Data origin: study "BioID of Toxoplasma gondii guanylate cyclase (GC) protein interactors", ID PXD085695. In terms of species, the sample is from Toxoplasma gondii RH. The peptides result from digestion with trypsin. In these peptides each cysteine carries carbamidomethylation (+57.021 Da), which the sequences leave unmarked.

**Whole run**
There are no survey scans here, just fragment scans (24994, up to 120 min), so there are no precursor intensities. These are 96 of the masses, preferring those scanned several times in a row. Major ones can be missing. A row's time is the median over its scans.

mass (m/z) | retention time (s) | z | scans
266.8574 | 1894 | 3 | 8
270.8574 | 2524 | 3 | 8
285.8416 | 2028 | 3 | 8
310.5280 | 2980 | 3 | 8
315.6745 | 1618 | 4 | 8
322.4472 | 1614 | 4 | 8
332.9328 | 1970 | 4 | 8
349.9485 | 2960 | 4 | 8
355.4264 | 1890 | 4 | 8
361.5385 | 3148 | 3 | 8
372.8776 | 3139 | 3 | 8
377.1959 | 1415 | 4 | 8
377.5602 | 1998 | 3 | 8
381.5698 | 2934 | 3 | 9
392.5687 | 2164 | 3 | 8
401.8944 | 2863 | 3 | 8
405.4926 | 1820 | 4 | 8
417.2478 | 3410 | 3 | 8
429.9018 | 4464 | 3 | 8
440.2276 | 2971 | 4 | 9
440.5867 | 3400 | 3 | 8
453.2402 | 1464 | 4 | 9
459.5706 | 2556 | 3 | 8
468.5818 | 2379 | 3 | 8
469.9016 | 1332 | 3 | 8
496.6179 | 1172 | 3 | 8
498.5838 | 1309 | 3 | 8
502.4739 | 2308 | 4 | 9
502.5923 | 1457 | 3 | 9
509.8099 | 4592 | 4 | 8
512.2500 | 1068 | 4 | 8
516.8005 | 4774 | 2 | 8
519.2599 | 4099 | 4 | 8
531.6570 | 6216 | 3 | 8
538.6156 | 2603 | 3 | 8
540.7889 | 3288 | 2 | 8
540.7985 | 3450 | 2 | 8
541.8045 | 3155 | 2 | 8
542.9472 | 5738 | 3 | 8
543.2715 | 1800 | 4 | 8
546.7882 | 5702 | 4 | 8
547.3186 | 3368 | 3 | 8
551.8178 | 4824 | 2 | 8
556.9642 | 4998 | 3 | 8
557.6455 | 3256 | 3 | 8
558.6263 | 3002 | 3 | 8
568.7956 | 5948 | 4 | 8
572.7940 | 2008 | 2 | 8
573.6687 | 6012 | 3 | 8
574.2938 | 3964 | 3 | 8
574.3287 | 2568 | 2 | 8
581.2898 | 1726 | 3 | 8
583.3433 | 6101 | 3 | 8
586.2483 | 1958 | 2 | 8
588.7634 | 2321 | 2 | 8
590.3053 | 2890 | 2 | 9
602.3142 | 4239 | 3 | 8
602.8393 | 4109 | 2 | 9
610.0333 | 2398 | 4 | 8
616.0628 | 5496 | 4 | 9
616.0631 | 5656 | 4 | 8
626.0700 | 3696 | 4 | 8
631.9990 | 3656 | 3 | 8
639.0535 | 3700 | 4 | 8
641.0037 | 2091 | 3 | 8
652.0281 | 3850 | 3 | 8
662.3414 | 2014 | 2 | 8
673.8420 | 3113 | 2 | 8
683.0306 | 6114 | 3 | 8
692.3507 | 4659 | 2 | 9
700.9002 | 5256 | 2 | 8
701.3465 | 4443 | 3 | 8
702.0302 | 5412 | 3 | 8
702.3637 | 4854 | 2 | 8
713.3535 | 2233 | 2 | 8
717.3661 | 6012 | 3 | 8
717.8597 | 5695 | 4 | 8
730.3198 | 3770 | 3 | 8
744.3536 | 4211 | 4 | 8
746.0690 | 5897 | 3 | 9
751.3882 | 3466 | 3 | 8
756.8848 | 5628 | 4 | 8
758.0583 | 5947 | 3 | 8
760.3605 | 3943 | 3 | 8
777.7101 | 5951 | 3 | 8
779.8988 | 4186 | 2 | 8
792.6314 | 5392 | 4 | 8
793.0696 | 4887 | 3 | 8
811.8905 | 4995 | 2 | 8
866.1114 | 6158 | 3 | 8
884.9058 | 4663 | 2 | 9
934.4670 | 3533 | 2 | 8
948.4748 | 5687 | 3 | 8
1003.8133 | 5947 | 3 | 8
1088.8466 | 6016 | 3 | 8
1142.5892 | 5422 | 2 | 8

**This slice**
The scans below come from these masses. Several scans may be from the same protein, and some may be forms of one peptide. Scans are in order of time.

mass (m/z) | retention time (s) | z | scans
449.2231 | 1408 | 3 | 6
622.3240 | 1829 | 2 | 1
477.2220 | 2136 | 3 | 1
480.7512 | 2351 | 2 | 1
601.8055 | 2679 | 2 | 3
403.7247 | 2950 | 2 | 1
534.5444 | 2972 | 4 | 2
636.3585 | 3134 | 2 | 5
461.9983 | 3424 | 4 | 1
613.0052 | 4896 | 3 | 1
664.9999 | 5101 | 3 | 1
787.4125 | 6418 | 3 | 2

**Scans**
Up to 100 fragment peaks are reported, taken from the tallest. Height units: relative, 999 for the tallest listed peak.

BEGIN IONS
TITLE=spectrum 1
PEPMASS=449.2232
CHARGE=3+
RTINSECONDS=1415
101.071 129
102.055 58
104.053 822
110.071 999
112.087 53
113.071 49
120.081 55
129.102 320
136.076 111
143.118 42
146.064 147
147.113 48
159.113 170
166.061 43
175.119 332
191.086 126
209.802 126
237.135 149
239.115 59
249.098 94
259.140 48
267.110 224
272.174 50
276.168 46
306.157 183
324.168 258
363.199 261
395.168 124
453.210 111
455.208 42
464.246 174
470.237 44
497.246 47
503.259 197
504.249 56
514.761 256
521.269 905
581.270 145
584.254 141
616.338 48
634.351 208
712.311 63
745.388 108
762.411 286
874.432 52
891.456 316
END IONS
Labelled peaks:
ion	m/z
y1 +R	175.12
y2 +T	276.17
y3 +S	363.20
y4 +T	464.25
y5 +G	521.27
y6 +L	634.35
y7 +Q	762.41
y8 +E	891.46
y9^2+ +H	514.76
b4	455.21
b5 +E	584.25
b6 +Q	712.31
y2-NH3	259.14
y5-H2O	503.26
y6-H2O	616.34
y7-NH3	745.39
y8-NH3	874.43
a2	191.09
internal VH	237.14
internal HE-CO	239.12
internal HE-H2O	249.10
internal HE	267.11
internal SVH-H2O	306.16
internal SVH	324.17
internal HEQ	395.17
internal SVHE	453.21
Imm-Q	101.07
Imm-E	102.06
Imm-M	104.05
Imm-H	110.07
Imm-R-NH3	112.09
Putative peptide: MSVHEQLGTSTR (confidence 0.99)
Protein: Emp24/gp25L/p24 family protein (BN1205_059970, B9Q7B8)

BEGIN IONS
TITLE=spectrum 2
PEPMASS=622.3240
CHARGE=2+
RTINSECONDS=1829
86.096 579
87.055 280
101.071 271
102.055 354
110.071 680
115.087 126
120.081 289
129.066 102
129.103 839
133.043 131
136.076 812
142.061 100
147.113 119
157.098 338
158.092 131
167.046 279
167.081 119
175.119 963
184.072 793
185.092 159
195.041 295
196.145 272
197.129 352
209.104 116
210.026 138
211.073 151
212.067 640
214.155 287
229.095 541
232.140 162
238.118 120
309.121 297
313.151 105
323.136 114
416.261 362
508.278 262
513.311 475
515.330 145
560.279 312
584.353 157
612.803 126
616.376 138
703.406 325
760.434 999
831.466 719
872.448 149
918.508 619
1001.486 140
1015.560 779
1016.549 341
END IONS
Labelled peaks:
ion	m/z
y1 +R	175.12
y4 +AGL	416.26
y5 +V	515.33
y6 +T	616.38
y7 +S	703.41
y8 +G	760.43
y9 +A	831.47
y10 +S	918.51
y11 +P	1015.56
y11^2+	508.28
b2 +NN	229.10
y1-NH3	158.09
b2-NH3	212.07
b3-NH3	309.12
a1	87.06
internal AG-CO	101.07
internal AG	129.07
internal PS-CO	157.10
internal PS-H2O	167.08
internal PS	185.09
internal PSAG	313.15
Imm-L/I	86.10
Putative peptide: NNPSAGSTVAGLR (confidence 0.99)
Protein: Myosin G (BN1205_099880, B6K9E4)

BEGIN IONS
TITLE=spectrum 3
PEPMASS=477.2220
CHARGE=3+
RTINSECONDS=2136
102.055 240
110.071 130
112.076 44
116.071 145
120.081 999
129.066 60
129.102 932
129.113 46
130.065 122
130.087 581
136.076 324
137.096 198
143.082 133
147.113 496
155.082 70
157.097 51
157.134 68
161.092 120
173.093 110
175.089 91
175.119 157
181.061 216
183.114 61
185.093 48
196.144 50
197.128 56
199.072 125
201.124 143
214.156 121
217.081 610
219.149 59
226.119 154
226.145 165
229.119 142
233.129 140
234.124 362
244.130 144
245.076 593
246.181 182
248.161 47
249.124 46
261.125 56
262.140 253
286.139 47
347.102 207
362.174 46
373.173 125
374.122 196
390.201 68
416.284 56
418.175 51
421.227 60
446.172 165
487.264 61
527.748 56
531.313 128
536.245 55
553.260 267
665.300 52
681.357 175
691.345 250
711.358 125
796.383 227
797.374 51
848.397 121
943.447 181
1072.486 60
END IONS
Labelled peaks:
ion	m/z
y1 +K	147.11
y2 +D	262.14
y3 +Q	390.20
y4 +Y	553.26
y5 +K	681.36
y6 +D	796.38
y7 +F	943.45
y8 +E	1072.49
b2 +ID	229.12
y1-H2O	129.10
y1-NH3	130.09
y2-H2O	244.13
y3-NH3	373.17
y8-H2O^2+	527.75
a2	201.12
internal DEE	374.12
Imm-E	102.06
Imm-F	120.08
Imm-Y	136.08
Putative peptide: IDEEFDKYQDK (confidence 0.99)
Protein: Eukaryotic translation initiation factor 3 subunit H (TGVEG_251500, B6KHR8)

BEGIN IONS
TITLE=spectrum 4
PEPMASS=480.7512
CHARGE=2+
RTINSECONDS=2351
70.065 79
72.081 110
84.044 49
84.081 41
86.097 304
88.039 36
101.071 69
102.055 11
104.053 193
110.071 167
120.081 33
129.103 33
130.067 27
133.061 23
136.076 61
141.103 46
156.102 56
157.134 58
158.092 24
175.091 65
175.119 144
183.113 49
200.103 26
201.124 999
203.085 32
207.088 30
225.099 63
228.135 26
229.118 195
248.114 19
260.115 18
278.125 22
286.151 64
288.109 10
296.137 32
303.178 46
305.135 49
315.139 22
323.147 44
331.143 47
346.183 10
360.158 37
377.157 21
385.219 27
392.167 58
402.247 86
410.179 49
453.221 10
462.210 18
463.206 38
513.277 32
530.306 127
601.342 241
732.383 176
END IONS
Labelled peaks:
ion	m/z
y1 +R	175.12
y2 +Q	303.18
y3 +V	402.25
y4 +Q	530.31
y5 +A	601.34
y6 +M	732.38
b2 +DI	229.12
b3 +M	360.16
y1-NH3	158.09
y2-NH3	286.15
y3-NH3	385.22
y4-NH3	513.28
a1	88.04
a2	201.12
internal MA-CO	175.09
internal AQ	200.10
internal MA	203.09
internal QV	228.14
internal MAQ	331.14
Imm-V	72.08
Imm-Q-NH3	84.04
Imm-L/I	86.10
Imm-Q	101.07
Imm-M	104.05
Putative peptide: DIMAQVQR (confidence 0.99)
Protein: Eukaryotic translation initiation factor 3 subunit H (TGVEG_251500, B6KHR8)

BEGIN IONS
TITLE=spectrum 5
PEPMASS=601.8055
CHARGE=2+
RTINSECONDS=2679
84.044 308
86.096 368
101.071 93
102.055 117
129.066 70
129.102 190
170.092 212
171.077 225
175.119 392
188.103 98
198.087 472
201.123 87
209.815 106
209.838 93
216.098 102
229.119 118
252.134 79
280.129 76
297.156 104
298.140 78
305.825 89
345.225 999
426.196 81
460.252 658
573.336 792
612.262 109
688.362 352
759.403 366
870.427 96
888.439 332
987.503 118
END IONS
Labelled peaks:
ion	m/z
y1 +R	175.12
y3 +GL	345.23
y4 +D	460.25
y5 +L	573.34
y6 +D	688.36
y7 +A	759.40
b2 +AG	129.07
b5-H2O	426.20
b7-H2O	612.26
a2	101.07
internal EV-CO	201.12
internal EV	229.12
Imm-E-H2O	84.04
Imm-L/I	86.10
Imm-E	102.06
Putative peptide: AGEVSADLDGLR (confidence 0.99)
Protein: DNA topoisomerase 2 (TGVEG_297780, V5B218)

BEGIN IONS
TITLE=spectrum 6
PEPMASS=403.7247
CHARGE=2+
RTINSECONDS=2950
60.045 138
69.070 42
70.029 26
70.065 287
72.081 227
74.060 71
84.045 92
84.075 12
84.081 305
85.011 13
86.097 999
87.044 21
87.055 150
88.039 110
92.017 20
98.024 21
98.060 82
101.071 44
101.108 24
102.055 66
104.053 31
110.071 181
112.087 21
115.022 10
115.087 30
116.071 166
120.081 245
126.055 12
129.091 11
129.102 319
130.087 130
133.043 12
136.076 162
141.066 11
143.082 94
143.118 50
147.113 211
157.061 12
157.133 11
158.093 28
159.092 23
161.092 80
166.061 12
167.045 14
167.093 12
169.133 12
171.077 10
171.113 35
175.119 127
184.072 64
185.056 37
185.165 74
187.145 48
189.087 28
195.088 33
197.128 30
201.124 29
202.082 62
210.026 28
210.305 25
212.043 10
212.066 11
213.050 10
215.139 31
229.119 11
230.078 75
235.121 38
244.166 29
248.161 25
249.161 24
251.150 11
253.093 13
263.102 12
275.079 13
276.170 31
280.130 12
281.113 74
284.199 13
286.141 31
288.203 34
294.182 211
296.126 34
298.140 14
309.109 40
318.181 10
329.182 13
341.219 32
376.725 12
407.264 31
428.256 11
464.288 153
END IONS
Labelled peaks:
ion	m/z
y1 +K	147.11
y2 +F	294.18
y3 +L	407.26
y4 +G	464.29
b2 +ND	230.08
y1-H2O	129.10
y1-NH3	130.09
y2-H2O	276.17
b2-H2O	212.07
b2-NH3	213.05
a1	87.06
a2	202.08
internal IGL	284.20
internal DIG	286.14
internal GLF	318.18
Imm-K-NH3	84.08
Imm-L/I	86.10
Imm-D	88.04
Imm-K	101.11
Imm-F	120.08
Putative peptide: NDIGLFK (confidence 0.95)
Protein: FACT complex subunit SSRP1 (BN1205_073240, B6KBU5)

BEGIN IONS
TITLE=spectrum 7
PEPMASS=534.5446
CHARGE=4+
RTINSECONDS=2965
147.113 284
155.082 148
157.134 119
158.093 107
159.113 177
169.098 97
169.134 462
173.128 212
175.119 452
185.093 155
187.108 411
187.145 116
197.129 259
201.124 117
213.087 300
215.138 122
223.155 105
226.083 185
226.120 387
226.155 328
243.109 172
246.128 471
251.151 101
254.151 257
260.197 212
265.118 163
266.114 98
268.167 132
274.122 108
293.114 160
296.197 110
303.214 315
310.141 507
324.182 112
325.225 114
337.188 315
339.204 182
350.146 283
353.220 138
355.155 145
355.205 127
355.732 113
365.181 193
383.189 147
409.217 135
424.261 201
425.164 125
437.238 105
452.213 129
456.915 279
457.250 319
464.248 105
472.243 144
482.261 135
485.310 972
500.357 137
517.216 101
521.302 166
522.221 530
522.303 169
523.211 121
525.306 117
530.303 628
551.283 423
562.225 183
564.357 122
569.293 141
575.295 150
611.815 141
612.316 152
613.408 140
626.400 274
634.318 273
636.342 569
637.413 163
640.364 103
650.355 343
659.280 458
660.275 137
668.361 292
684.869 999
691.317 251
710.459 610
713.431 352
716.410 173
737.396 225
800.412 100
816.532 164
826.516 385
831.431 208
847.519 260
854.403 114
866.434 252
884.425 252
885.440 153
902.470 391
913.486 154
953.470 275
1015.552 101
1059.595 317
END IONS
Labelled peaks:
ion	m/z
y1 +K	147.11
y2 +I	260.20
y4 +PQ	485.31
y5 +K	613.41
y6 +P	710.46
y6^2+	355.73
y7 +H	847.52
y7^2+	424.26
y9 +PD	1059.60
y9^2+	530.30
y11^2+ +PD	636.34
y12^2+ +P	684.87
y12^3+	456.92
y18^3+	650.36
b2 +VS	187.11
b5 +VEG	472.24
b6 +P	569.29
b7 +V	668.36
y9-H2O^2+	521.30
b2-H2O	169.10
b3-H2O	268.17
b6-H2O	551.28
a2	159.11
a7	640.36
internal GPV	254.15
internal PVV	296.20
internal PPD	310.14
internal PQI	339.20
internal PDH	350.15
internal GPVV	353.22
internal PDPD	425.16
internal PPDPD	522.22
internal PDPDH	562.23
internal PDHPK	575.30
internal PPDPDH	659.28
y12^3+ isotope	457.25
Putative peptide: VSVEGPVVPPDPDHPKPQIK (confidence 0.99)
Protein: Emp24/gp25L/p24 family protein (BN1205_059970, B9Q7B8)

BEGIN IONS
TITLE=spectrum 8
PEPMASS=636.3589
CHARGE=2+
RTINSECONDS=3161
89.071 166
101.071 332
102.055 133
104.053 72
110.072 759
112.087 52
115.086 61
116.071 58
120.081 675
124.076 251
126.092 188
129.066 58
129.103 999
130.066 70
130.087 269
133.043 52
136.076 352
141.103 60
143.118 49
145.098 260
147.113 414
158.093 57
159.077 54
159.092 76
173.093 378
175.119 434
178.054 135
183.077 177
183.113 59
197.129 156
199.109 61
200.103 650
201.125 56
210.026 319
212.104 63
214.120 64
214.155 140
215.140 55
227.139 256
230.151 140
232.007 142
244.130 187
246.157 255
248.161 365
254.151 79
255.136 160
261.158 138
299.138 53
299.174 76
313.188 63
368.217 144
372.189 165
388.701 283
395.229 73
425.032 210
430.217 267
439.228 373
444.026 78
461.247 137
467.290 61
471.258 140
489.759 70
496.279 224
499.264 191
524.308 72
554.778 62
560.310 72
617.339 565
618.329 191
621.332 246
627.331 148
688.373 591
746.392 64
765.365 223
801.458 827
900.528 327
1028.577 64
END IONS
Labelled peaks:
ion	m/z
y1 +R	175.12
y2 +A	246.16
y5 +SAG	461.25
y6 +V	560.31
y7 +G	617.34
y8 +A	688.37
y9 +L	801.46
y10 +V	900.53
y11 +Q	1028.58
b2 +TA	173.09
b3 +A	244.13
b4 +Q	372.19
b5 +V	471.26
y1-NH3	158.09
a2	145.10
internal AGA	200.10
internal AQV	299.17
Imm-Q	101.07
Imm-R-NH3	112.09
Putative peptide: TAAQVLAGVSAGAR (confidence 0.99)
Protein: Eukaryotic translation initiation factor 3 subunit H (TGVEG_251500, B6KHR8)

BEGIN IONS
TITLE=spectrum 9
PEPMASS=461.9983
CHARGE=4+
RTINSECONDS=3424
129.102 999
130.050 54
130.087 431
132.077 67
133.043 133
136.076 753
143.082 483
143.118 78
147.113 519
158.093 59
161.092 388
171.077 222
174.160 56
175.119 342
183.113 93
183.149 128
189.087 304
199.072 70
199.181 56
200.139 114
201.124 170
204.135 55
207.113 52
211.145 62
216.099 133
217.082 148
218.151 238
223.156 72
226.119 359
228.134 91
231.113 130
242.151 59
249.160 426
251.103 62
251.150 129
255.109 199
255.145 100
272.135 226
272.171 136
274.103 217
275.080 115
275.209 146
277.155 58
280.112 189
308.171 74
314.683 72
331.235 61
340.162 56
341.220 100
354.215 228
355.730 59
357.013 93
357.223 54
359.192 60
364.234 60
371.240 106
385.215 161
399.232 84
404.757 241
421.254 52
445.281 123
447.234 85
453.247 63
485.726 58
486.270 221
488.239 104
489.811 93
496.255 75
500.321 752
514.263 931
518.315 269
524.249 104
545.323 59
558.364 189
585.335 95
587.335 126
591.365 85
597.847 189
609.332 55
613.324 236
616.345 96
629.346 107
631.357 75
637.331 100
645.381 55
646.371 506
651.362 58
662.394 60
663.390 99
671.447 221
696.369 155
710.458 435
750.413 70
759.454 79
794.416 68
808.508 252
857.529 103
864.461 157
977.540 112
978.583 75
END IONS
Labelled peaks:
ion	m/z
y1 +K	147.11
y2 +K	275.21
y4 +PQ	500.32
y6 +PL	710.46
y6^2+	355.73
y7 +F	857.53
b2 +DR	272.14
b3 +L	385.22
b4 +E	514.26
b5 +V	613.32
y1-H2O	129.10
y1-NH3	130.09
y4-NH3^2+	242.15
b2-NH3	255.11
b4-H2O	496.26
b6-H2O	696.37
b8-H2O^2+	485.73
a3	357.22
a4	486.27
a5	585.34
internal PQK	354.22
Imm-C(cam)	133.04
Putative peptide: DRLEVTNCFPLPQKK (confidence 0.99)
Protein: Eukaryotic translation initiation factor 3 subunit H (TGVEG_251500, B6KHR8)
Probably mixed in: STSEGIHLINLAK, charge 3, m/z 461.59; its peaks: b2 189.09, y2 218.15, y3 331.24, y4 445.28, y5 558.36, y6 671.45, y7 808.51

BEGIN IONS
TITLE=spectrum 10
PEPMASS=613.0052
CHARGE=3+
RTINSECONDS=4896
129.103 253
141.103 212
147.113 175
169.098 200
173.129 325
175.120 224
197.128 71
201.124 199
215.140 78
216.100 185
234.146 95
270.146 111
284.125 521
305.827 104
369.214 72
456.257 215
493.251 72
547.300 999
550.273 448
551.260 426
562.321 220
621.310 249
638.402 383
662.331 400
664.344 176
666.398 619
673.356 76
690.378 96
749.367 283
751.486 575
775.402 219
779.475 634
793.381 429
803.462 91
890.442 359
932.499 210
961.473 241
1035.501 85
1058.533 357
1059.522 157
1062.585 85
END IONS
Labelled peaks:
ion	m/z
y1 +R	175.12
y5	547.30
y6 +D	662.33
y7 +L	775.40
y8 +D	890.44
y9 +A	961.47
y10 +P	1058.53
b4	456.26
b6 +PL	666.40
b7 +L	779.48
b10 +PAD	1062.59
a6	638.40
a7	751.49
internal GEP	284.13
Putative peptide: LRGEPLLPADLDGPAFR (confidence 0.99)
Protein: Eukaryotic translation initiation factor 3 subunit H (TGVEG_251500, B6KHR8)
Probably mixed in: SISISVAGGGGGFGAAGGFGGR, charge 3, m/z 613.64; its peaks: b2 201.12, y5 493.25, y6 550.27, y7 621.31, y9 749.37

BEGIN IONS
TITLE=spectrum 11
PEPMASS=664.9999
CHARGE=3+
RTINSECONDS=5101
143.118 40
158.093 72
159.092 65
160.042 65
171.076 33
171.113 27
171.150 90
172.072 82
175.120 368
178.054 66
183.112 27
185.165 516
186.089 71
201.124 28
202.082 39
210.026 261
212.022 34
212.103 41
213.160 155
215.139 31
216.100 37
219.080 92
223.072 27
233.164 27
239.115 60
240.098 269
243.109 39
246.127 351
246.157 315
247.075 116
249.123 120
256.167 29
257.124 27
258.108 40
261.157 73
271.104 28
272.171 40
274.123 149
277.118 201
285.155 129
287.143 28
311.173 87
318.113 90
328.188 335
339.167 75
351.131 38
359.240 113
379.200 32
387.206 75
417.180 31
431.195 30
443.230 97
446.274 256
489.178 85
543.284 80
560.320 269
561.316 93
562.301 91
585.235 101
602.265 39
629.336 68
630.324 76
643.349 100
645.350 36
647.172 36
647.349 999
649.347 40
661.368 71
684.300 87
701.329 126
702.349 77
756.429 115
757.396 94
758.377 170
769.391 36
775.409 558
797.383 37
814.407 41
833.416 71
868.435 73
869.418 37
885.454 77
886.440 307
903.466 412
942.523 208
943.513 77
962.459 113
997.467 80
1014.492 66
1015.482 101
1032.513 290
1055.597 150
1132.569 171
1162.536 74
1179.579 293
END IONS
Labelled peaks:
ion	m/z
y1 +R	175.12
y2 +A	246.16
y3 +L	359.24
y4 +S	446.27
y5 +N	560.32
y6 +S	647.35
y7 +Q	775.41
y8 +Q	903.47
y9 +E	1032.51
y10 +F	1179.58
b2 +VL	213.16
b3 +D	328.19
b7	701.33
y1-NH3	158.09
y6-H2O	629.34
y6-NH3	630.32
y7-H2O	757.40
y7-NH3	758.38
y7-H2O^2+	379.20
y8-H2O	885.45
y8-NH3	886.44
y8-H2O^2+	443.23
y9-H2O	1014.49
y9-NH3	1015.48
b7-NH3	684.30
b8-NH3	797.38
a2	185.17
internal GL-CO	143.12
internal GL	171.11
internal NG	172.07
internal SL-H2O	183.11
internal AN	186.09
internal SL	201.12
internal SN	202.08
internal QS	216.10
internal DM-CO	219.08
internal EQ-H2O	240.10
internal ANG	243.11
internal DM	247.08
internal FE-CO	249.12
internal QQ	257.12
internal EQ	258.11
internal FE	277.12
internal NGL	285.16
internal DMA	318.11
internal LDMA	431.20
Putative peptide: VLDMANGLFEQQSNSLAR (confidence 0.99)
Protein: Emp24/gp25L/p24 family protein (BN1205_059970, B9Q7B8)
Probably mixed in: CIIWLSNAVPR, charge 2, m/z 664.86; its peaks: y2 272.17, b2 274.12, b3 387.21, y6 643.35, y8 942.52, y9 1055.60

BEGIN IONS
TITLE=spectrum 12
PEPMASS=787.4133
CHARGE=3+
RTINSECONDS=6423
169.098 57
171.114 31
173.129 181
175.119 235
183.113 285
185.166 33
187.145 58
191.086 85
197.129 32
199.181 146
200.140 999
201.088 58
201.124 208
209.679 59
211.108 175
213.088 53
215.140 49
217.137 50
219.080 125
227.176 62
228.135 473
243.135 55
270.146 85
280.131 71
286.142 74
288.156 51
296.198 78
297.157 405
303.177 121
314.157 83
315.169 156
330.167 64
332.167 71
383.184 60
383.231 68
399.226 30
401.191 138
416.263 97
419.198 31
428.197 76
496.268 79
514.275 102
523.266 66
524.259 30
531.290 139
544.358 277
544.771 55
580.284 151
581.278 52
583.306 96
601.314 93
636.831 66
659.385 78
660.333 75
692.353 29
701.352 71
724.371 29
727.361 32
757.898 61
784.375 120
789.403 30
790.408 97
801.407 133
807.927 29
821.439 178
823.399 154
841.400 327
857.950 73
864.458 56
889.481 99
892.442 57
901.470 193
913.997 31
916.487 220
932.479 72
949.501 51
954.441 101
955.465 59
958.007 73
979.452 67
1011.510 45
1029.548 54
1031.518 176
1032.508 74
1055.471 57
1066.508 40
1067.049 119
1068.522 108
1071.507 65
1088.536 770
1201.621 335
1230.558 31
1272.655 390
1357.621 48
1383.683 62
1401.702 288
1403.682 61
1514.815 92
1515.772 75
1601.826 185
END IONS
Labelled peaks:
ion	m/z
y1 +R	175.12
y2 +Q	303.18
y3 +L	416.26
y4 +K	544.36
y5 +D	659.39
y7 +EQ	916.49
y8 +D	1031.52
y9 +G	1088.54
y9^2+	544.77
y10 +L	1201.62
y10^2+	601.31
y11 +A	1272.66
y11^2+	636.83
y12 +E	1401.70
y12^2+	701.35
y13^2+ +L	757.90
y14 +S	1601.83
y14^2+	801.41
y15^2+ +L	857.95
y16^2+ +S	901.47
y17^2+ +L	958.01
y19^2+ +SM	1067.05
b2 +NL	228.14
b3 +S	315.17
y9-NH3	1071.51
y12-H2O	1383.68
y12-H2O^2+	692.35
y17-NH3^2+	949.50
b2-NH3	211.11
b3-H2O	297.16
b4-H2O	428.20
a2	200.14
internal LG	171.11
internal LS-CO	173.13
internal LS-H2O	183.11
internal SM-CO	191.09
internal EA	201.09
internal LS	201.12
internal LE-CO	215.14
internal SM	219.08
internal LE	243.14
internal SLS-H2O	270.15
internal LGD	286.14
internal SLS	288.16
internal SLE	330.17
internal LSM	332.17
internal SMLS	419.20
Putative peptide: NLSMLSLSLEALGDEQDKLQR (confidence 0.99)
Protein: Eukaryotic translation initiation factor 3 subunit H (TGVEG_251500, B6KHR8)

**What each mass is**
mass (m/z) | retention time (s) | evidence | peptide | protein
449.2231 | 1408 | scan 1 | MSVHEQLGTSTR | Emp24/gp25L/p24 family protein (B9Q7B8)
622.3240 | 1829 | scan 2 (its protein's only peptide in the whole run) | NNPSAGSTVAGLR | Myosin G (B6K9E4) (rests on one peptide)
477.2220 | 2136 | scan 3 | IDEEFDKYQDK | Eukaryotic translation initiation factor 3 subunit H (B6KHR8)
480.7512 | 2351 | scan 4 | DIMAQVQR | Eukaryotic translation initiation factor 3 subunit H (B6KHR8)
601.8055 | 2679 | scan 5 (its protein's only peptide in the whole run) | AGEVSADLDGLR | DNA topoisomerase 2 (V5B218) (rests on one peptide)
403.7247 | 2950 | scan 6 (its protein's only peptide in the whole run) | NDIGLFK | FACT complex subunit SSRP1 (B6KBU5) (rests on one peptide)
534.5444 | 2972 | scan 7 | VSVEGPVVPPDPDHPKPQIK | Emp24/gp25L/p24 family protein (B9Q7B8)
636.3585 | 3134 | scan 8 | TAAQVLAGVSAGAR | Eukaryotic translation initiation factor 3 subunit H (B6KHR8)
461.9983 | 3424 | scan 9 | DRLEVTNCFPLPQKK | Eukaryotic translation initiation factor 3 subunit H (B6KHR8)
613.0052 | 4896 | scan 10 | LRGEPLLPADLDGPAFR | Eukaryotic translation initiation factor 3 subunit H (B6KHR8)
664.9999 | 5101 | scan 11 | VLDMANGLFEQQSNSLAR | Emp24/gp25L/p24 family protein (B9Q7B8)
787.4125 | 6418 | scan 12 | NLSMLSLSLEALGDEQDKLQR | Eukaryotic translation initiation factor 3 subunit H (B6KHR8)

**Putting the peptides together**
- Scans 1, 7 and 11: 3 peptides of Emp24/gp25L/p24 family protein (BN1205_059970, B9Q7B8). These scans cover residues 92-111 and 195-224 of its 259 residues.
- Scans 3, 4, 8, 9, 10 and 12: 6 peptides of Eukaryotic translation initiation factor 3 subunit H (TGVEG_251500, B6KHR8). These scans cover residues 230-243, 287-309, 322-332, 472-492 and 520-536 of its 600 residues.